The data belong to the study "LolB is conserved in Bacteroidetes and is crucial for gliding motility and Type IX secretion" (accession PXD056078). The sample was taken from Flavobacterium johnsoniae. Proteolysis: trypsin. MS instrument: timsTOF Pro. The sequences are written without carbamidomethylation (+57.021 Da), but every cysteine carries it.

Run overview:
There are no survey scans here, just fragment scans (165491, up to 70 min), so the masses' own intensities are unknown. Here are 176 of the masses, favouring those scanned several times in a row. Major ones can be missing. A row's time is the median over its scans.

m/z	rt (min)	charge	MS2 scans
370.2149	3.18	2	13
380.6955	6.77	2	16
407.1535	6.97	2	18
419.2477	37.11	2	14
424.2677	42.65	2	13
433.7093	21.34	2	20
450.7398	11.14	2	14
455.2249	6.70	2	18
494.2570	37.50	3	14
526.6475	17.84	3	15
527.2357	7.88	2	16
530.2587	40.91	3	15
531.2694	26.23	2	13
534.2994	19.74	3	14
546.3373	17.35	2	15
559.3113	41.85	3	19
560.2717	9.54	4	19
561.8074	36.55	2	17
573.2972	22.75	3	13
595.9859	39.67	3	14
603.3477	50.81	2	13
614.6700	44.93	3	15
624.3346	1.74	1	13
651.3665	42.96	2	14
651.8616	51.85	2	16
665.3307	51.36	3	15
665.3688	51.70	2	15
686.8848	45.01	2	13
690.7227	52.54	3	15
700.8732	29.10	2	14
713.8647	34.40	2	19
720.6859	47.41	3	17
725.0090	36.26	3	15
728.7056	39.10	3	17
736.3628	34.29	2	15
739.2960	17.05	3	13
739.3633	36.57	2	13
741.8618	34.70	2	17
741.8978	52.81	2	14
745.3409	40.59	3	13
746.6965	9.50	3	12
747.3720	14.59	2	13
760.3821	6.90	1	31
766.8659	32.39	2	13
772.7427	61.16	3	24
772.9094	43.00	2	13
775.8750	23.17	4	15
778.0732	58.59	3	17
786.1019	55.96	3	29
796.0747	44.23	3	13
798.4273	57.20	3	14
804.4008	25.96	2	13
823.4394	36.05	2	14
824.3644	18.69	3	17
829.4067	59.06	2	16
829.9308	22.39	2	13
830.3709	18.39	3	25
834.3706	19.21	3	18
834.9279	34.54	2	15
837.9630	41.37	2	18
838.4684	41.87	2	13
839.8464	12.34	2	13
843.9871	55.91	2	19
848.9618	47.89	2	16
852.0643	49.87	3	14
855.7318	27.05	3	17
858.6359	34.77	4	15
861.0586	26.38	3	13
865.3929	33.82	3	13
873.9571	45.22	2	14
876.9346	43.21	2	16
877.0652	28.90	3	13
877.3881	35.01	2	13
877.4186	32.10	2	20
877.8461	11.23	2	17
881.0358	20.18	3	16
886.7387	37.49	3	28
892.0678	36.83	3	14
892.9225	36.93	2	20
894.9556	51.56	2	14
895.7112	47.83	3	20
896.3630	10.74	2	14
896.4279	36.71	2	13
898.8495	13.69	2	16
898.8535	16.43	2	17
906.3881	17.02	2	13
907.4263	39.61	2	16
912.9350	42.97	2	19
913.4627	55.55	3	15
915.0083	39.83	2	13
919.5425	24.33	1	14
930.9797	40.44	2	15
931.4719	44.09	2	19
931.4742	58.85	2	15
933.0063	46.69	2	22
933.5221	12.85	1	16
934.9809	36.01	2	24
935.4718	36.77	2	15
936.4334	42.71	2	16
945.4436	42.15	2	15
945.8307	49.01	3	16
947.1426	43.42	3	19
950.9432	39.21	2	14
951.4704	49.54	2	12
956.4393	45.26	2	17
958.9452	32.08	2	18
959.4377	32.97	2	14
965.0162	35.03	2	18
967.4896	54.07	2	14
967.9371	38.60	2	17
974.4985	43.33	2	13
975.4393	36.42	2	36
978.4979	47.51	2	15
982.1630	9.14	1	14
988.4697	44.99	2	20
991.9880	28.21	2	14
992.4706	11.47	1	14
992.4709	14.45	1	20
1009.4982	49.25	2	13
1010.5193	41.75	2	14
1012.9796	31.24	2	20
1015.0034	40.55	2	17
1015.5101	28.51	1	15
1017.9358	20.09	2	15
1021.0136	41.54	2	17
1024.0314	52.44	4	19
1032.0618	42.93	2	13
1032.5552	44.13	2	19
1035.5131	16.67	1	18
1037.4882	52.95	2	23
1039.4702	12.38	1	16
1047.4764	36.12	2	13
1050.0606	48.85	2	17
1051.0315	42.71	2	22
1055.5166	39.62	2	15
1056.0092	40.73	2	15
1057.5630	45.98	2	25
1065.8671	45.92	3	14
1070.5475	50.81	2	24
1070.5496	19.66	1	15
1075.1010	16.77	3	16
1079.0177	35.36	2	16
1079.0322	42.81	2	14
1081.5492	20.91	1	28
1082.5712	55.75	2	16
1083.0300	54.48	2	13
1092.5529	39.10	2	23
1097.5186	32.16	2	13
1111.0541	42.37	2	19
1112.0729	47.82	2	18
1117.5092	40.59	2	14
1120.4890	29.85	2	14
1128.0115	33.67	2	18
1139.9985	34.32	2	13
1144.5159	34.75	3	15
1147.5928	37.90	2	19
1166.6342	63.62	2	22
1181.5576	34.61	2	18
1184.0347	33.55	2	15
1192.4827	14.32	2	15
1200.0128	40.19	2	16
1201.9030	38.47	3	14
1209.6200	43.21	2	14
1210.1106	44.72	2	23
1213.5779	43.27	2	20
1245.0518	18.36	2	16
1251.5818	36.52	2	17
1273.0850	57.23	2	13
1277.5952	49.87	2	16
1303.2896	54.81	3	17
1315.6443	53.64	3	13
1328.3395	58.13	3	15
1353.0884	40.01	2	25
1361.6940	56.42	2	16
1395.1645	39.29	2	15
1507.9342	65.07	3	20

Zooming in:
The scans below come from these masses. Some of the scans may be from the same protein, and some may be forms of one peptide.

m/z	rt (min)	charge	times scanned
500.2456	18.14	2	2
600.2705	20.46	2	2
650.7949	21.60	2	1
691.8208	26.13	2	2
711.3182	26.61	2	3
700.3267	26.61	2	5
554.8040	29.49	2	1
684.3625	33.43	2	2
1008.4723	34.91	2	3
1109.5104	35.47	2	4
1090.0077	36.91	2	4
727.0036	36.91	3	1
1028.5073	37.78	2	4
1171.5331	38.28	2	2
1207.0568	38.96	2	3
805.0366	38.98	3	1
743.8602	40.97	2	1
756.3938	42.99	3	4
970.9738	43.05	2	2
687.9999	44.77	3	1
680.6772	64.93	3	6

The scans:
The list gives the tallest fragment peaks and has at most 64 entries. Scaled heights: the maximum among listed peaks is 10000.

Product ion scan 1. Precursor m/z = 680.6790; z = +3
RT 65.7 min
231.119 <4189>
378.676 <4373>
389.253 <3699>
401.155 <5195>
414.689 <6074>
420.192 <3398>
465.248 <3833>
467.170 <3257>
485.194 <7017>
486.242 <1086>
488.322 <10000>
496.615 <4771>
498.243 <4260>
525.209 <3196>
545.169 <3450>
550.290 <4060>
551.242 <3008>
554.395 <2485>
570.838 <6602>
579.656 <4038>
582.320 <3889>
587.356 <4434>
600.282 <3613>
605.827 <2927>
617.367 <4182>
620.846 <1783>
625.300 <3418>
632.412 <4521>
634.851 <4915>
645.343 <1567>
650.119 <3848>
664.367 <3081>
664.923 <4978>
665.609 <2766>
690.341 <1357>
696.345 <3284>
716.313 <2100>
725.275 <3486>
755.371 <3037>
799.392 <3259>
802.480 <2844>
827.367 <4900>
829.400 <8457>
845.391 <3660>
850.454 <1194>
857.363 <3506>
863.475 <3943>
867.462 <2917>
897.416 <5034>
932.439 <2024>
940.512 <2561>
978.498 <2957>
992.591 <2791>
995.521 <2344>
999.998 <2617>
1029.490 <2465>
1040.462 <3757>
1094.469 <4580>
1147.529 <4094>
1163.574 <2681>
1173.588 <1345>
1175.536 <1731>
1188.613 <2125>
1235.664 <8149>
Potential peptides: {"VGDAAQMTASLGASYEVLTR": "90%"}
Source protein: SusC-like TonB-dependent receptor (Fjoh_0736, A5FLZ8)
Fragment ions:
y3 +LTR	389.253
y4 +V	488.322
y5 +E	617.367
y7 +SY	867.462
y9 +GA	995.521
b9	845.391
y9-NH3	978.498

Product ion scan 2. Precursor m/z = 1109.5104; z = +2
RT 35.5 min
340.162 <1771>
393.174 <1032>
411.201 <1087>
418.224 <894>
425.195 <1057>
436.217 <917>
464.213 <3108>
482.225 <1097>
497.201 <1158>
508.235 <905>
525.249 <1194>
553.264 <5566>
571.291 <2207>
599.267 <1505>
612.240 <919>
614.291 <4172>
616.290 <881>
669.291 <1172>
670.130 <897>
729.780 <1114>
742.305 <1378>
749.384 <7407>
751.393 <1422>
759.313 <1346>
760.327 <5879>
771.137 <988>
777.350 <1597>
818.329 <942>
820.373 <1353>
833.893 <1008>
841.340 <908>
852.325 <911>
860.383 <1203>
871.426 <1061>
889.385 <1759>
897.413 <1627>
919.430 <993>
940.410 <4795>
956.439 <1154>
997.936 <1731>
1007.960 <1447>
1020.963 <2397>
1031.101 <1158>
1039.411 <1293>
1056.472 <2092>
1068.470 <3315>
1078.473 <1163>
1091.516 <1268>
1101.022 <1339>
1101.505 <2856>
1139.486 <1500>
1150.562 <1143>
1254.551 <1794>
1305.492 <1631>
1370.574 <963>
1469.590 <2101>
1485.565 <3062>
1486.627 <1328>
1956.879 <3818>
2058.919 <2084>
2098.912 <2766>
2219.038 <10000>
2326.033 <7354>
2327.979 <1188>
Potential peptides: {"GNASVNAYYQADNTPVAGYTAA": "90%"}
Source protein: SusC-like TonB-dependent receptor (Fjoh_0736, A5FLZ8)
Fragment ions:
y4	425.195
y5 +G	482.225
y6 +A	553.264
y8 +PV	749.384
b7	614.291
b8 +Y	777.350
b9 +Y	940.410
b10 +Q	1068.470
b12 +AD	1254.551
b19	1956.879
y5-H2O	464.213
b5-H2O	411.201
b6-H2O	525.249
b8-NH3	760.327
int(AGYT)	393.174

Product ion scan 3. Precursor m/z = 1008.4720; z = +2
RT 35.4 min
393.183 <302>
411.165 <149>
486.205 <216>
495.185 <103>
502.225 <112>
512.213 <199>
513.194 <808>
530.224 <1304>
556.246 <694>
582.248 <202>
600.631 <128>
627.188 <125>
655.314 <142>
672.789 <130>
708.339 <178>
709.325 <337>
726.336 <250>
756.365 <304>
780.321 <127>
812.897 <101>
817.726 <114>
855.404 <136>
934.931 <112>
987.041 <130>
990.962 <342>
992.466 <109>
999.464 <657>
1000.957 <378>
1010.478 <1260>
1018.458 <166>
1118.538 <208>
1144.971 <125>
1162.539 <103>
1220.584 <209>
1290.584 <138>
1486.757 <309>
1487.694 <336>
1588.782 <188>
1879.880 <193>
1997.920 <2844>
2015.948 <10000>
Potential peptides: {"QADNTPVAGYTAATVYMDK": "90%"}
Source protein: SusC-like TonB-dependent receptor (Fjoh_0736, A5FLZ8)
Fragment ions:
y3 +MDK	393.183
y4 +Y	556.246
y5 +V	655.314
y6 +T	756.365
y9 +TAA	999.464
y10 +Y	1162.539
y12 +AG	1290.584
b5	530.224
b7 +PV	726.336
b4-H2O	411.165
b5-H2O	512.213
b5-NH3	513.194
b7-H2O	708.339
b7-NH3	709.325
a5	502.225
p	2015.948

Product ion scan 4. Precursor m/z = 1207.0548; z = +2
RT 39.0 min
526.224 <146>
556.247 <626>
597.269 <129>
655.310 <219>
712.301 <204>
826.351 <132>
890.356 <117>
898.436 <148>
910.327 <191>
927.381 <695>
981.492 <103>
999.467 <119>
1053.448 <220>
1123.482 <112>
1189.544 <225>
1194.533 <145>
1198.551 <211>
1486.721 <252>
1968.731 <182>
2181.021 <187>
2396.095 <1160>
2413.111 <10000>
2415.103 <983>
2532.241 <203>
Against scan 3, the neutral mass is about 397.17 Da heavier. Recurring here: scan 3's y4, y5 and y9. Moved by the same mass: scan 3's b5 to 927.381 (b8 here).
Potential peptides: {"AYYQADNTPVAGYTAATVYMDK": "90%"}
Source protein: SusC-like TonB-dependent receptor (Fjoh_0736, A5FLZ8)
Fragment ions:
y4	556.247
y5 +V	655.310
y8 +AAT	898.436
y9 +T	999.467
y14	1486.721
b4	526.224
b5 +A	597.269
b6 +D	712.301
b7 +N	826.351
b8 +T	927.381
b11 +PVA	1194.533
p-NH3(2+)	1198.551
p	2413.111

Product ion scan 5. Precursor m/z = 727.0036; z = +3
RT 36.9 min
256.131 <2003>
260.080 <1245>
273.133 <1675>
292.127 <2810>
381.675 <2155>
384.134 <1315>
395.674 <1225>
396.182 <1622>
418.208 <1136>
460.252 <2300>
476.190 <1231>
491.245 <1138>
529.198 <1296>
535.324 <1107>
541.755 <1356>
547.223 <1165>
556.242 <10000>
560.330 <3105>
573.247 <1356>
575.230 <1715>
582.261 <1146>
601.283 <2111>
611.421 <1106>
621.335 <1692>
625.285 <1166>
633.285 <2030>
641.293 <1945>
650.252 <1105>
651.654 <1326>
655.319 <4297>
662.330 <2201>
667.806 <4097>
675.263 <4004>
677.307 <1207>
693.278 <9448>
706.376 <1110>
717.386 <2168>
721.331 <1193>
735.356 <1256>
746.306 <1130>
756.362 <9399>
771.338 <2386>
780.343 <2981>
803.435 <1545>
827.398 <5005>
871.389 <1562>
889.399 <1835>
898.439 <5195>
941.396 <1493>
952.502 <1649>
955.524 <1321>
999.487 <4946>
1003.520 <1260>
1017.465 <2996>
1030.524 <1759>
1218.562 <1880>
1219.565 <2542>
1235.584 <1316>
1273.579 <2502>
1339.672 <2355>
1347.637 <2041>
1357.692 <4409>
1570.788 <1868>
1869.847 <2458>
Compared with scan 3, this peptide measures about 163.06 Da heavier. Shared peaks include that scan's y4, y5 and y6. Shifted by that mass: scan 3's b5 to 693.278 (b6 here), b7 to 889.399 (b8 here).
Potential peptides: {"YQADNTPVAGYTAATVYMDK": "99%"}
Source protein: SusC-like TonB-dependent receptor (Fjoh_0736, A5FLZ8)
Fragment ions:
y4	556.242
y5 +V	655.319
y6 +T	756.362
y7 +A	827.398
y8 +A	898.439
y9 +T	999.487
y11 +GY	1219.565
b2 +YQ	292.127
b6	693.278
b8 +PV	889.399
b10 +AG	1017.465
y9-H2O(2+)	491.245
y11-H2O(2+)	601.283
y12-NH3	1273.579
y14-NH3(2+)	735.356
y18-H2O	1869.847
b6-H2O	675.263
b8-H2O	871.389
p-NH3(3+)	721.331

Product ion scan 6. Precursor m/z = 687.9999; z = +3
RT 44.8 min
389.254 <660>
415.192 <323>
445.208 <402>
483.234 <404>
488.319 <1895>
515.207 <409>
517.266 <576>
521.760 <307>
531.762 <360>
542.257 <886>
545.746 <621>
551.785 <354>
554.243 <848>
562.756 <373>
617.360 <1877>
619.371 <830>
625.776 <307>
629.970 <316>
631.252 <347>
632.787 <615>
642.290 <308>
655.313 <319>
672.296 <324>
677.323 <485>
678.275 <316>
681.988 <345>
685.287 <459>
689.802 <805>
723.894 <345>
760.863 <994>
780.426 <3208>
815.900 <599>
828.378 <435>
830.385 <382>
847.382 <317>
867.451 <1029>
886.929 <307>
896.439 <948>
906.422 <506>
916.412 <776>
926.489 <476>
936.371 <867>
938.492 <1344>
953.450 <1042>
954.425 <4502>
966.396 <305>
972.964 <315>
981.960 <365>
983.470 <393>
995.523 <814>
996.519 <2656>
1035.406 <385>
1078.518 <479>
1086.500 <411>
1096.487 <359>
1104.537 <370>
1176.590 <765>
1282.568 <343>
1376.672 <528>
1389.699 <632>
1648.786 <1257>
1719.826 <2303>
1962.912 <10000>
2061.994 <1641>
Potential peptides: unassigned

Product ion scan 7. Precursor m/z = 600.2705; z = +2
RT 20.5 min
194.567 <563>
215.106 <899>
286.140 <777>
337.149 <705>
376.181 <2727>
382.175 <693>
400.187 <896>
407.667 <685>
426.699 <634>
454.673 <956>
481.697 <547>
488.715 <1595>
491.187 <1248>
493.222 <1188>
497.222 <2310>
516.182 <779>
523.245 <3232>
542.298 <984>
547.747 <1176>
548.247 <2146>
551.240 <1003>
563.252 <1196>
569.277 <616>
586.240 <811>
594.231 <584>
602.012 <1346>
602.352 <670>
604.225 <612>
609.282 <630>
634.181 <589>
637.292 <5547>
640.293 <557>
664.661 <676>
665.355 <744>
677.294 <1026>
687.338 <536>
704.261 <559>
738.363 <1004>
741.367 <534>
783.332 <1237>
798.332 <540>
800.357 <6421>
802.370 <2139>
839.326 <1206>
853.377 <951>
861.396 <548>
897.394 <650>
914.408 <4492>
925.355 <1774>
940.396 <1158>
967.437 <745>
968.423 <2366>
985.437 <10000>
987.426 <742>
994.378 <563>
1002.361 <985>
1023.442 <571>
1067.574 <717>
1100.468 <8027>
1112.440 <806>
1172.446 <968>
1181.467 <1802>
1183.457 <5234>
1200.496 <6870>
Potential peptides: {"VDANYNFNDK": "99%"}
Source protein: SusC-like TonB-dependent receptor (Fjoh_0736, A5FLZ8)
Fragment ions:
y3 +NDK	376.181
y4 +F	523.245
y5 +N	637.292
y6 +Y	800.357
y7 +N	914.408
y8 +A	985.437
y8(2+)	493.222
y9 +D	1100.468
b2 +VD	215.106
b3 +A	286.140
b4 +N	400.187
b5 +Y	563.252
b6 +N	677.294
y6-NH3	783.332
y8-H2O	967.437
y8-NH3	968.423
b4-H2O	382.175
int(NFND)	491.187

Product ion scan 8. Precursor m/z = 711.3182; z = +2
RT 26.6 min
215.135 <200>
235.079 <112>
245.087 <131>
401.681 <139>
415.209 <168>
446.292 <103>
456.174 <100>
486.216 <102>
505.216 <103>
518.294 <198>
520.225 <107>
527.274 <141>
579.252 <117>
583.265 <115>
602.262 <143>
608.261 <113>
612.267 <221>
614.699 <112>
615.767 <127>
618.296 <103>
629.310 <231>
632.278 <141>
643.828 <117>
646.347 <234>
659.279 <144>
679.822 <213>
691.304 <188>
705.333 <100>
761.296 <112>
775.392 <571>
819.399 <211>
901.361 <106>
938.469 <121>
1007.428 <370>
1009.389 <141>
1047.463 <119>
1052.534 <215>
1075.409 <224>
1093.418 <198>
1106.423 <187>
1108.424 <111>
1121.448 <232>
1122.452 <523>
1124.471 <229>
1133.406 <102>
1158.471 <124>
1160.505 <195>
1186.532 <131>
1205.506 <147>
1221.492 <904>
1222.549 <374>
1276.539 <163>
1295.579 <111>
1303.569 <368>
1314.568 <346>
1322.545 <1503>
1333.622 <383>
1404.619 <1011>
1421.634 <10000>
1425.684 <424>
Potential peptides: unknown

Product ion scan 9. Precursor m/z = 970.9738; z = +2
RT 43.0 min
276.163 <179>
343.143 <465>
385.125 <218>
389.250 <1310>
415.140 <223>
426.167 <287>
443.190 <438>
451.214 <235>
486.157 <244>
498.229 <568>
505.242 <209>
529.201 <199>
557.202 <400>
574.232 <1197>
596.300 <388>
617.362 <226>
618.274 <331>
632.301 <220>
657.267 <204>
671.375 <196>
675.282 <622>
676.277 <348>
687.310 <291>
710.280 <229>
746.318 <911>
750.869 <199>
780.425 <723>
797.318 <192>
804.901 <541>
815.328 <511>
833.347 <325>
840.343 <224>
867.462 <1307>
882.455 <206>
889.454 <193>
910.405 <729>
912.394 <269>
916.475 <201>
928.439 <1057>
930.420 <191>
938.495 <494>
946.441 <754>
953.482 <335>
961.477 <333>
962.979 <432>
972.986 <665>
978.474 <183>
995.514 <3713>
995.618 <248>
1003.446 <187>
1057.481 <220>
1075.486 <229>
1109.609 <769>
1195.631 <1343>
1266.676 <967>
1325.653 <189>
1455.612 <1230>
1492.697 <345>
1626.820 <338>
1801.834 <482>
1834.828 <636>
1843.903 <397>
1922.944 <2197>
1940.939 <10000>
Relative to scan 1, the neutral mass is about 99.08 Da lighter. Recurring here: scan 1's y3, y5, y7 and y9. Shifted by that mass: that scan's b9 to 746.318 (b8 here).
Potential peptides: {"GDAAQMTASLGASYEVLTR": "99%"}
Source protein: SusC-like TonB-dependent receptor (Fjoh_0736, A5FLZ8)
Fragment ions:
y2 +TR	276.163
y3 +L	389.250
y5 +EV	617.362
y6 +Y	780.425
y7 +S	867.462
y8 +A	938.495
y9 +G	995.514
y11 +SL	1195.631
y12 +A	1266.676
y15 +QMT	1626.820
b5	443.190
b6 +M	574.232
b7 +T	675.282
b8 +A	746.318
b9 +S	833.347
b10 +L	946.441
b11 +G	1003.446
y9-NH3	978.474
y15-H2O(2+)	804.901
b5-NH3	426.167
b6-NH3	557.202
b7-H2O	657.267
b9-H2O	815.328
b12-NH3	1057.481
p	1940.939

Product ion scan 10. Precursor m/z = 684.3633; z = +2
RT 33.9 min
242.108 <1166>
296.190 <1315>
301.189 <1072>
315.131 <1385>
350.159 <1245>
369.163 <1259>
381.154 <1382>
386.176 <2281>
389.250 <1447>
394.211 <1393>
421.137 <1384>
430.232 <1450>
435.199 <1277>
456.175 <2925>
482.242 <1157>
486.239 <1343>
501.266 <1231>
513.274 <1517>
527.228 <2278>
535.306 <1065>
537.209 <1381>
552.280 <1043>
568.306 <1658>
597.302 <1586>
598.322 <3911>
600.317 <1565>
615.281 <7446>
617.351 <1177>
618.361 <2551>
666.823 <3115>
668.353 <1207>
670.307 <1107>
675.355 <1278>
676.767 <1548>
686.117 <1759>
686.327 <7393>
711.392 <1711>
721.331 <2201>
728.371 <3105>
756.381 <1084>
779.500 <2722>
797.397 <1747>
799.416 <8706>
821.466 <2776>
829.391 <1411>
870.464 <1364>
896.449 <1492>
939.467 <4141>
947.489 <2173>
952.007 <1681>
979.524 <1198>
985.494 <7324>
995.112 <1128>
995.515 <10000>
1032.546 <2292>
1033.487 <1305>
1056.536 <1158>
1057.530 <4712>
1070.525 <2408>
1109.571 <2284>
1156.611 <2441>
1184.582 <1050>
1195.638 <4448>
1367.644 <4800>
Relative to scan 9, this peptide measures about 573.22 Da lighter. Shared peaks include scan 9's y3, y5, y9 and y11. Moved by the same mass: scan 9's b11 to 430.232 (b5 here).
Potential peptides: {"TASLGASYEVLTR": "99%"}
Source protein: SusC-like TonB-dependent receptor (Fjoh_0736, A5FLZ8)
Fragment ions:
y3 +LTR	389.250
y5 +EV	617.351
y9	995.515
y11 +SL	1195.638
y11(2+)	598.322
b5	430.232
b6 +A	501.266
p-H2O(2+)	675.355

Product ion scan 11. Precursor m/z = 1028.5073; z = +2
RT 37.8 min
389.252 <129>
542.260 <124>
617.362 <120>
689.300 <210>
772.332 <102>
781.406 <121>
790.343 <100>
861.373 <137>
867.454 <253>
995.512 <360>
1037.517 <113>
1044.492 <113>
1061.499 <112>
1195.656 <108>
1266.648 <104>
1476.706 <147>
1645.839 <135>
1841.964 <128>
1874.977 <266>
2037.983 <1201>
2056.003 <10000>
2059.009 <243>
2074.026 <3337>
Against scan 1, the neutral mass is about 15.98 Da heavier. Recurring here: that scan's y3, y5, y7 and y9. Shifted by that mass: scan 1's b9 to 861.373.
Potential peptides: {"VGDAAQM[Oxidation]TASLGASYEVLTR": "90%"}
Source protein: SusC-like TonB-dependent receptor (Fjoh_0736, A5FLZ8)
Fragment ions:
y3 +LTR	389.252
y5 +EV	617.362
y7 +SY	867.454
y9 +GA	995.512
y12 +ASL	1266.648
b6	542.260
b7 +M[Oxidation]	689.300
b8 +T	790.343
b9 +A	861.373
b11 +SL	1061.499
b8-H2O	772.332
p	2056.003

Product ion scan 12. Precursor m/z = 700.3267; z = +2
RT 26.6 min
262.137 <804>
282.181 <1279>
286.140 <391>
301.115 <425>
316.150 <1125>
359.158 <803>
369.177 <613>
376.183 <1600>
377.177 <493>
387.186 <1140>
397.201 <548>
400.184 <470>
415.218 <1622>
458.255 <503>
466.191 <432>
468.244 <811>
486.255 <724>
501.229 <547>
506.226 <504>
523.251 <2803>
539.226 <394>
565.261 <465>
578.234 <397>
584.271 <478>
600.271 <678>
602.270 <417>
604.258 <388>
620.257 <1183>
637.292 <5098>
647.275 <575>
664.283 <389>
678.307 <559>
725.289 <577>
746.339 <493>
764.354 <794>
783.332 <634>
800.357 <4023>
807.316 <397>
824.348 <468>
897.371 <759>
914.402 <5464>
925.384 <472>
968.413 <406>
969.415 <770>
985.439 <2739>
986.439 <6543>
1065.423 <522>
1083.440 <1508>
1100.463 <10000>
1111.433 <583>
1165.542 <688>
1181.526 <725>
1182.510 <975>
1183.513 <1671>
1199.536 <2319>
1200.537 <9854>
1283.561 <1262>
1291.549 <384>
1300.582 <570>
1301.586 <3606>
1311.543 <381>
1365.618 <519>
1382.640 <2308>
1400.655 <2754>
Against scan 7, the neutral mass is about 200.11 Da heavier. Recurring here: scan 7's y3, y4, y5, y6, y7, y8 and y9. Shifted by that mass: scan 7's b2 to 415.218 (b4 here), b3 to 486.255 (b5 here).
Potential peptides: {"VTVDANYNFNDK": "99%"}
Source protein: SusC-like TonB-dependent receptor (Fjoh_0736, A5FLZ8)
Fragment ions:
y2 +DK	262.137
y3 +N	376.183
y4 +F	523.251
y5 +N	637.292
y6 +Y	800.357
y7 +N	914.402
y8 +A	985.439
y9 +D	1100.463
y10 +V	1199.536
y10(2+)	600.271
y11 +T	1300.582
b4	415.218
b5 +A	486.255
y3-NH3	359.158
y4-NH3	506.226
y6-NH3	783.332
y7-NH3	897.371
y8-NH3	968.413
y9-NH3	1083.440
y10-H2O	1181.526
y10-NH3	1182.510
y11-NH3	1283.561
b3-H2O	282.181
b5-H2O	468.244
b7-NH3	746.339
int(VDA)	286.140
int(DAN)	301.115
int(TVD)	316.150
int(TVDA)	387.186
int(VDAN)	400.184
int(NYNF)	539.226

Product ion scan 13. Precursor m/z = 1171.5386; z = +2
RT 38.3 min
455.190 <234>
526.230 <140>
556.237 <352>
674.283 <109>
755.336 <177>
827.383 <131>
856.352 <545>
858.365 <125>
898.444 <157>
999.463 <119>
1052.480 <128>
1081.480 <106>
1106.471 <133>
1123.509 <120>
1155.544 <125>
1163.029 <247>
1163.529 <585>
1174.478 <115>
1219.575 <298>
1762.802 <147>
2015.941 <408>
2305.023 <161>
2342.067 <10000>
Relative to scan 4, the neutral mass is about 71.03 Da lighter. Recurring here: scan 4's y4, y8 and y9. Shifted by that mass: that scan's b4 to 455.190 (b3 here), b5 to 526.230 (b4 here), b8 to 856.352 (b7 here), b11 to 1123.509 (b10 here).
Potential peptides: {"YYQADNTPVAGYTAATVYMDK": "99%"}
Source protein: SusC-like TonB-dependent receptor (Fjoh_0736, A5FLZ8)
Fragment ions:
y4	556.237
y7 +ATV	827.383
y8 +A	898.444
y9 +T	999.463
y11 +GY	1219.575
y19	2015.941
b3 +YYQ	455.190
b4 +A	526.230
b7 +DNT	856.352
b9 +PV	1052.480
b10 +A	1123.509
y20-NH3(2+)	1081.480
b10-NH3	1106.471
p-NH3(2+)	1163.029
p	2342.067
p-NH3(2+) isotope	1163.529

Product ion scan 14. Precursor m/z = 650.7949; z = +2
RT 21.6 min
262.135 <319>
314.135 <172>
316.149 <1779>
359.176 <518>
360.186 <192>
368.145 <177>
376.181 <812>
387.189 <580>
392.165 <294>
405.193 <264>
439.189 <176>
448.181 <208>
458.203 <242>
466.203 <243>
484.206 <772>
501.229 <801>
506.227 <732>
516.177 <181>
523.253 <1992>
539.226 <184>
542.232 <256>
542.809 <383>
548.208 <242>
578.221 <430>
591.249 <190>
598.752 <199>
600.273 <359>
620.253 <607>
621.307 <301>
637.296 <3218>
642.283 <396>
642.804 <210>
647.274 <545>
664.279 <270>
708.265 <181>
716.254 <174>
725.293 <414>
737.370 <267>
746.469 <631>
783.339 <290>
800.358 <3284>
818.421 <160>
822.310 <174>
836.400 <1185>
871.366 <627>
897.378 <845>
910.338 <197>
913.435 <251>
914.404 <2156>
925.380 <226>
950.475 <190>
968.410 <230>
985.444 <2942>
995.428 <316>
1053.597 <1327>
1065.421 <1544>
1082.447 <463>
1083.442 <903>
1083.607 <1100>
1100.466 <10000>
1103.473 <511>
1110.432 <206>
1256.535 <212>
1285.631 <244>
Relative to scan 12, this peptide measures about 99.06 Da lighter. The peaks in common include scan 12's y3, y4, y5, y6, y7, y8, y9 and y10(2+). Shifted by that mass: scan 12's b4 to 316.149 (b3 here), b5 to 387.189 (b4 here).
Potential peptides: {"TVDANYNFNDK": "99%"}
Source protein: SusC-like TonB-dependent receptor (Fjoh_0736, A5FLZ8)
Fragment ions:
y3 +NDK	376.181
y4 +F	523.253
y5 +N	637.296
y6 +Y	800.358
y7 +N	914.404
y8 +A	985.444
y9 +D	1100.466
y10(2+) +V	600.273
b3 +TVD	316.149
b4 +A	387.189
b5 +N	501.229
y4-NH3	506.227
y6-NH3	783.339
y6-NH3(2+)	392.165
y7-NH3	897.378
y8-NH3	968.410
y9-H2O	1082.447
y9-NH3	1083.442
y9-NH3(2+)	542.232
b5-NH3	484.206
b6-NH3	647.274
p-NH3(2+)	642.283
int(NYNF)	539.226

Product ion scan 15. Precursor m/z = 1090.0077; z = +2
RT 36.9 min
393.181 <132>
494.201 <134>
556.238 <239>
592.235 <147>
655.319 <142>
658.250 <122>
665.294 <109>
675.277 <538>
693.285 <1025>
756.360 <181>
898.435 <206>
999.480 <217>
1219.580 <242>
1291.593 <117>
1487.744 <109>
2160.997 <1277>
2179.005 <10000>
The same neutral mass as scan 5, at another charge and at about the same time. Shared peaks include scan 5's b6, y4, y5, y6, y8, y9 and y11.
Potential peptides: {"YQADNTPVAGYTAATVYMDK": "90%"}
Source protein: SusC-like TonB-dependent receptor (Fjoh_0736, A5FLZ8)
Fragment ions:
y3 +MDK	393.181
y4 +Y	556.238
y5 +V	655.319
y6 +T	756.360
y8 +AA	898.435
y9 +T	999.480
y11 +GY	1219.580
b5	592.235
b6 +T	693.285
b6-H2O	675.277
a6	665.294
p	2179.005

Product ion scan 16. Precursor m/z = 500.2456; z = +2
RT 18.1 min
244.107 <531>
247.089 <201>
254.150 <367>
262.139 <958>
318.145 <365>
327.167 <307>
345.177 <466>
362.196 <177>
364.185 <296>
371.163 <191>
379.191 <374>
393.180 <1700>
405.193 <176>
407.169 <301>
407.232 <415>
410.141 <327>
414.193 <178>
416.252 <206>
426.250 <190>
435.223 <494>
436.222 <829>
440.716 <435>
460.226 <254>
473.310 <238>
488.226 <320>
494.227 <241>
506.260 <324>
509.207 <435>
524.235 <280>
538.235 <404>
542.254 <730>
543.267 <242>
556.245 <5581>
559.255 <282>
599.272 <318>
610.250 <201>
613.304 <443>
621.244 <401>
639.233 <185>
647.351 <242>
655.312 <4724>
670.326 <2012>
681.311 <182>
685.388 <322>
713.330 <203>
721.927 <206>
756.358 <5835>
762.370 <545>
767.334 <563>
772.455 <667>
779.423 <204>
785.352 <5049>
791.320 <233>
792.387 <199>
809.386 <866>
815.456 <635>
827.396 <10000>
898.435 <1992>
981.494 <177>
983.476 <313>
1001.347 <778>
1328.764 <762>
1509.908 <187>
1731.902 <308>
Compared with scan 3, this peptide measures about 1016.45 Da lighter. Shared peaks include scan 3's y3, y4, y5 and y6.
Potential peptides: {"TAATVYMDK": "99%"}
Source protein: SusC-like TonB-dependent receptor (Fjoh_0736, A5FLZ8)
Fragment ions:
y2 +DK	262.139
y3 +M	393.180
y4 +Y	556.245
y5 +V	655.312
y6 +T	756.358
y7 +A	827.396
y8 +A	898.435
b4	345.177
y4-H2O	538.235
y7-H2O	809.386
y7-H2O(2+)	405.193
y8-H2O(2+)	440.716
b4-H2O	327.167
int(TVY)	364.185
int(YMD)	410.141
int(ATVY)	435.223
int(VYMD)	509.207

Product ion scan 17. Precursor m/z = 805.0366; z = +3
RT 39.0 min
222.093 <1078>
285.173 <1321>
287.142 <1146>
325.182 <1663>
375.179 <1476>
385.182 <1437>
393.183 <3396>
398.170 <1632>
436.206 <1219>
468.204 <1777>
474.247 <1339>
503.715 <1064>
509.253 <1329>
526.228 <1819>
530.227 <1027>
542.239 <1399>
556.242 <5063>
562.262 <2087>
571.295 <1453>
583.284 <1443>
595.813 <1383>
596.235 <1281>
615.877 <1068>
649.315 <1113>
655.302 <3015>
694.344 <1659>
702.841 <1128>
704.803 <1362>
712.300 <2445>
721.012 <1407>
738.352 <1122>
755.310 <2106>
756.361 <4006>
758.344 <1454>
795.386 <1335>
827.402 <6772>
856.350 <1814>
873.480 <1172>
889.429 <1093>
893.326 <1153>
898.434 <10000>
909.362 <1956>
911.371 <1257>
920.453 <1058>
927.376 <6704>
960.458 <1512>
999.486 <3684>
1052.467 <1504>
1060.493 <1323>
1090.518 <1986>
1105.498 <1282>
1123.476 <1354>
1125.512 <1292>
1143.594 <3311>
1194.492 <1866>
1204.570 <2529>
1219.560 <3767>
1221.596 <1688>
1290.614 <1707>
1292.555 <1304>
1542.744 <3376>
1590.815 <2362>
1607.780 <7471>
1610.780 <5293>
The same neutral mass as scan 4, in a different charge state and at about the same time. Shared peaks include that scan's b4, b6, b8, y4, y5, y8 and y9.
Potential peptides: {"AYYQADNTPVAGYTAATVYMDK": "99%"}
Source protein: SusC-like TonB-dependent receptor (Fjoh_0736, A5FLZ8)
Fragment ions:
y3 +MDK	393.183
y4 +Y	556.242
y5 +V	655.302
y6 +T	756.361
y7 +A	827.402
y8 +A	898.434
y9 +T	999.486
y11 +GY	1219.560
y12 +A	1290.614
b3 +AYY	398.170
b4 +Q	526.228
b6 +AD	712.300
b8 +NT	927.376
y6-H2O	738.352
b8-H2O	909.362
b10-H2O	1105.498

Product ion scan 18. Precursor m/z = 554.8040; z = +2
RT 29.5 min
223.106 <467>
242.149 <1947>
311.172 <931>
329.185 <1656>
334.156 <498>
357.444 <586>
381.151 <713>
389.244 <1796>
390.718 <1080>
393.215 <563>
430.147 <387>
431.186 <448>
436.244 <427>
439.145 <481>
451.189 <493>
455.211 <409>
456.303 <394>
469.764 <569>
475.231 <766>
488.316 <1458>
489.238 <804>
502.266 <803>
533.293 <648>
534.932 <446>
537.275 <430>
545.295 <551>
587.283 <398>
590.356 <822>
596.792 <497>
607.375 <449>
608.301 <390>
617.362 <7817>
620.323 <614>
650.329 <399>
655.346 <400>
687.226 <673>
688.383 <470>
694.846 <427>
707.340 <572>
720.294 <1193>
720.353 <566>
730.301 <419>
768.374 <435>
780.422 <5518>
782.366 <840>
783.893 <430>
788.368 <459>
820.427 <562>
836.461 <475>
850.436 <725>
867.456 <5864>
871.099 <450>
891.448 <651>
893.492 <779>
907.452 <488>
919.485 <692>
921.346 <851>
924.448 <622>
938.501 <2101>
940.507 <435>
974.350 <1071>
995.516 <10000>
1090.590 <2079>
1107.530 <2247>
Against scan 10, this peptide measures about 259.12 Da lighter. The peaks in common include that scan's y3, y5 and y9. Shifted by that mass: that scan's b6 to 242.149 (b3 here).
Potential peptides: {"LGASYEVLTR": "99%"}
Source protein: SusC-like TonB-dependent receptor (Fjoh_0736, A5FLZ8)
Fragment ions:
y3 +LTR	389.244
y4 +V	488.316
y5 +E	617.362
y6 +Y	780.422
y6(2+)	390.718
y7 +S	867.456
y8 +A	938.501
y9 +G	995.516
b3 +LGA	242.149
b4 +S	329.185
b7 +YEV	720.353
y7-NH3	850.436
b4-H2O	311.172

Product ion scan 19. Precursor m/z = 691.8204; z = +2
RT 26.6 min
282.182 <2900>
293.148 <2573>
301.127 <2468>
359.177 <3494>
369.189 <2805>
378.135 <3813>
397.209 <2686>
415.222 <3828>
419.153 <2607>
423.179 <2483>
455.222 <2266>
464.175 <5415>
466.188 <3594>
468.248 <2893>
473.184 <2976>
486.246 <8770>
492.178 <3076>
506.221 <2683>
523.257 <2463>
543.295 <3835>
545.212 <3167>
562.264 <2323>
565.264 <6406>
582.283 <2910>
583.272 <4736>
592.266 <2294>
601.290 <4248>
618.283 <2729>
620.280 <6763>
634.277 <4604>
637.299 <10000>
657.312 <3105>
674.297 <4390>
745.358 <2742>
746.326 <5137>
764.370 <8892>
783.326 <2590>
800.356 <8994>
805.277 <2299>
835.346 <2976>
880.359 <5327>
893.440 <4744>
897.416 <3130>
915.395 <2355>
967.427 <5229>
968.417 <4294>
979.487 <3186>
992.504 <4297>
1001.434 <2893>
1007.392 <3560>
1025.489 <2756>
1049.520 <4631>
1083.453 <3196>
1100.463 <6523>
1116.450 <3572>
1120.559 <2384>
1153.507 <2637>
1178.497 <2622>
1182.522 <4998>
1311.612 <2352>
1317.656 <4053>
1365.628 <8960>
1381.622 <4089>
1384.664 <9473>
Compared with scan 12, the neutral mass is about 17.01 Da lighter. Recurring here: that scan's b4, y4, y5 and y6. Moved by the same mass: scan 12's y8 to 968.417, y9 to 1083.453, y10 to 1182.522.
Potential peptides: {"VTVDAN[Ammonia-loss]YNFNDK": "65%", "VTVDANYN[Ammonia-loss]FNDK": "5%"}
The doubt is over which residue is modified.
Source protein: SusC-like TonB-dependent receptor (Fjoh_0736, A5FLZ8), if the peptide is right
Fragment ions (top candidate):
y4	523.257
y5 +N	637.299
y6 +Y	800.356
y8 +AN[Ammonia-loss]	968.417
y9 +D	1083.453
y10 +V	1182.522
b4	415.222
b6 +AN[Ammonia-loss]	583.272
b7 +Y	746.326
y4-NH3	506.221
y5-NH3	620.280
y6-NH3	783.326
y7-NH3	880.359
b3-H2O	282.182
b4-H2O	397.209
b5-H2O	468.248
b6-H2O	565.264

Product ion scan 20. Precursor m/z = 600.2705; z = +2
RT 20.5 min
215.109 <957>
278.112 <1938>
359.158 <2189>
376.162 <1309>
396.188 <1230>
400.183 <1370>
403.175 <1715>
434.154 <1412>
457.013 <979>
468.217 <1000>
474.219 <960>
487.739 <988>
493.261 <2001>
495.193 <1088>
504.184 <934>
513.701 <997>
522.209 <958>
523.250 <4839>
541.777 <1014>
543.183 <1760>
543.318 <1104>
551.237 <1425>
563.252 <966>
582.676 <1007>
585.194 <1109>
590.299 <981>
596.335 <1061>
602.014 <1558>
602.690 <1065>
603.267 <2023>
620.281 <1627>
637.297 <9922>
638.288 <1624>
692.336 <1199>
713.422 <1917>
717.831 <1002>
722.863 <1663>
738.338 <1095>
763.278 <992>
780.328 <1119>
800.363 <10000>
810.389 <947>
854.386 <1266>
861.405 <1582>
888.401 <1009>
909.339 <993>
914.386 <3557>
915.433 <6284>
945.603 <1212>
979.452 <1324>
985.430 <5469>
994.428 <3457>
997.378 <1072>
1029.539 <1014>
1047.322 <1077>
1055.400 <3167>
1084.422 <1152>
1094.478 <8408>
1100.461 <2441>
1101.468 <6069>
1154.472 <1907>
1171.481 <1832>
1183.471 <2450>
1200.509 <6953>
Same precursor as scan 7 and at about the same time. The peaks in common include that scan's b4, b5, y4, y5, y6, y8 and y9.
Potential peptides: {"VDANYNFNDK": "99%"}
Source protein: SusC-like TonB-dependent receptor (Fjoh_0736, A5FLZ8)
Fragment ions:
y4	523.250
y5 +N	637.297
y6 +Y	800.363
y7 +N	914.386
y8 +A	985.430
y9 +D	1100.461
b4	400.183
b5 +Y	563.252
y3-NH3	359.158
int(NFN)	376.162

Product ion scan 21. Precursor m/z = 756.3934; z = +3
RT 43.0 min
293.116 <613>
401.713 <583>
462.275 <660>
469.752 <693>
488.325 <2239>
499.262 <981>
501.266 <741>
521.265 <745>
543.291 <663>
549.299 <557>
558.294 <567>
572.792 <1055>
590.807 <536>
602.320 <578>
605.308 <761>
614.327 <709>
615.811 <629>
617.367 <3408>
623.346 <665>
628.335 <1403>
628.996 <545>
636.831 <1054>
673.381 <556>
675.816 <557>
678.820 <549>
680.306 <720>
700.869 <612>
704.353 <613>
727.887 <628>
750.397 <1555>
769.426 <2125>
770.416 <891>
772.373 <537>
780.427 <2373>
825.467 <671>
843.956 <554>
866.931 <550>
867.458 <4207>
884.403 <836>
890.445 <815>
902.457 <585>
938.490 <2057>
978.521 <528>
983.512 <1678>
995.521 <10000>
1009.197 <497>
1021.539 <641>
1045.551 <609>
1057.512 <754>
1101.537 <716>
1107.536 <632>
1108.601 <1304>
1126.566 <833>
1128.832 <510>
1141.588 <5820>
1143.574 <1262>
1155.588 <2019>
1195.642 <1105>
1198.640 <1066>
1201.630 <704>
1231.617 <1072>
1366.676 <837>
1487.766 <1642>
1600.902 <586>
Compared with scan 1, this peptide measures about 227.14 Da heavier. Recurring here: that scan's y4, y5, y7 and y9.
Potential peptides: {"VKVGDAAQMTASLGASYEVLTR": "90%"}
Source protein: SusC-like TonB-dependent receptor (Fjoh_0736, A5FLZ8)
Fragment ions:
y4	488.325
y5 +E	617.367
y6 +Y	780.427
y7 +S	867.458
y8 +A	938.490
y8(2+)	469.752
y9 +G	995.521
y10 +L	1108.601
y11 +S	1195.642
b8	769.426
b10(2+) +MT	501.266
b13(2+) +ASL	636.831
b15(2+) +GA	700.869
b16 +S	1487.766
b18(2+) +YE	890.445
b7-H2O	623.346
b10-H2O	983.512
b12-H2O	1141.588
b13-NH3(2+)	628.335
p-H2O(3+)	750.397
int(YE)	293.116

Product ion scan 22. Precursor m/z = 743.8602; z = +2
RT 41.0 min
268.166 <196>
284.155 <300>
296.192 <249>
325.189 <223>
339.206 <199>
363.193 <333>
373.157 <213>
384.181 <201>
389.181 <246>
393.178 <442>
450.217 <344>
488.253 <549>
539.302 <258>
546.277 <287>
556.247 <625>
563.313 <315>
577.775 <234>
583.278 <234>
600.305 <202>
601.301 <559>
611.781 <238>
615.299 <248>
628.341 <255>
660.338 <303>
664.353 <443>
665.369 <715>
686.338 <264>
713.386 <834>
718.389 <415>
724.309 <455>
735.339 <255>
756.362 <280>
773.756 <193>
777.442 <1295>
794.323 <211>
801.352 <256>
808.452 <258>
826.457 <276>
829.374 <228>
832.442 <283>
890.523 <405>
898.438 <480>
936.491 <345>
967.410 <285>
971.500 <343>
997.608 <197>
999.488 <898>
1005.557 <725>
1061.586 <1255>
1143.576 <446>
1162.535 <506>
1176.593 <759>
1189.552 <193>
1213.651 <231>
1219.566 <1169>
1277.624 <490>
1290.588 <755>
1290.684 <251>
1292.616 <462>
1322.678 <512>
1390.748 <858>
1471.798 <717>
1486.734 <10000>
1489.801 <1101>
Compared with scan 16, this peptide measures about 487.23 Da heavier. The peaks in common include scan 16's y3, y4, y6 and y8.
Potential peptides: {"PVAGYTAATVYMDK": "99%"}
Source protein: SusC-like TonB-dependent receptor (Fjoh_0736, A5FLZ8)
Fragment ions:
y3 +MDK	393.178
y4 +Y	556.247
y6 +TV	756.362
y8 +AA	898.438
y9 +T	999.488
y10 +Y	1162.535
y11 +G	1219.566
b3 +PVA	268.166
b4 +G	325.189
b5 +Y	488.253
b7 +TA	660.338
y13-H2O(2+)	686.338
p	1486.734

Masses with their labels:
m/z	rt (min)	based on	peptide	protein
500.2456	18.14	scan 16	TAATVYMDK	SusC-like TonB-dependent receptor (A5FLZ8)
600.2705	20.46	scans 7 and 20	VDANYNFNDK	SusC-like TonB-dependent receptor (A5FLZ8)
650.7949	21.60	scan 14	TVDANYNFNDK	SusC-like TonB-dependent receptor (A5FLZ8)
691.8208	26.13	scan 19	VTVDAN[Ammonia-loss]YNFNDK (uncertain)	SusC-like TonB-dependent receptor (A5FLZ8), if the peptide is right
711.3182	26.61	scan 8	unassigned	-
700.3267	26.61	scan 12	VTVDANYNFNDK	SusC-like TonB-dependent receptor (A5FLZ8)
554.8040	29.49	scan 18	LGASYEVLTR	SusC-like TonB-dependent receptor (A5FLZ8)
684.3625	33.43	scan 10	TASLGASYEVLTR	SusC-like TonB-dependent receptor (A5FLZ8)
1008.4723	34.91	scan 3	QADNTPVAGYTAATVYMDK	SusC-like TonB-dependent receptor (A5FLZ8)
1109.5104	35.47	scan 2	GNASVNAYYQADNTPVAGYTAA	SusC-like TonB-dependent receptor (A5FLZ8)
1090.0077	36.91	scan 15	YQADNTPVAGYTAATVYMDK	SusC-like TonB-dependent receptor (A5FLZ8)
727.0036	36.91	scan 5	YQADNTPVAGYTAATVYMDK	SusC-like TonB-dependent receptor (A5FLZ8)
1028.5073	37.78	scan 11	VGDAAQM[Oxidation]TASLGASYEVLTR	SusC-like TonB-dependent receptor (A5FLZ8)
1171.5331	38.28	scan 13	YYQADNTPVAGYTAATVYMDK	SusC-like TonB-dependent receptor (A5FLZ8)
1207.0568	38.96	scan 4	AYYQADNTPVAGYTAATVYMDK	SusC-like TonB-dependent receptor (A5FLZ8)
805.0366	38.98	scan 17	AYYQADNTPVAGYTAATVYMDK	SusC-like TonB-dependent receptor (A5FLZ8)
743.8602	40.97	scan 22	PVAGYTAATVYMDK	SusC-like TonB-dependent receptor (A5FLZ8)
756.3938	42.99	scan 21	VKVGDAAQMTASLGASYEVLTR	SusC-like TonB-dependent receptor (A5FLZ8)
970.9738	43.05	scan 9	GDAAQMTASLGASYEVLTR	SusC-like TonB-dependent receptor (A5FLZ8)
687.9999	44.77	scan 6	unassigned	-
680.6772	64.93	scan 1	VGDAAQMTASLGASYEVLTR	SusC-like TonB-dependent receptor (A5FLZ8)

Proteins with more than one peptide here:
- Scans 1, 2, 3, 4, 5, 7, 9, 10, 11, 12, 13, 14, 15, 16, 17, 18, 20, 21 and 22: 15 peptides of SusC-like TonB-dependent receptor (Fjoh_0736, A5FLZ8). These scans cover residues 766-827 of its 942 residues. Scan 19 may belong here too.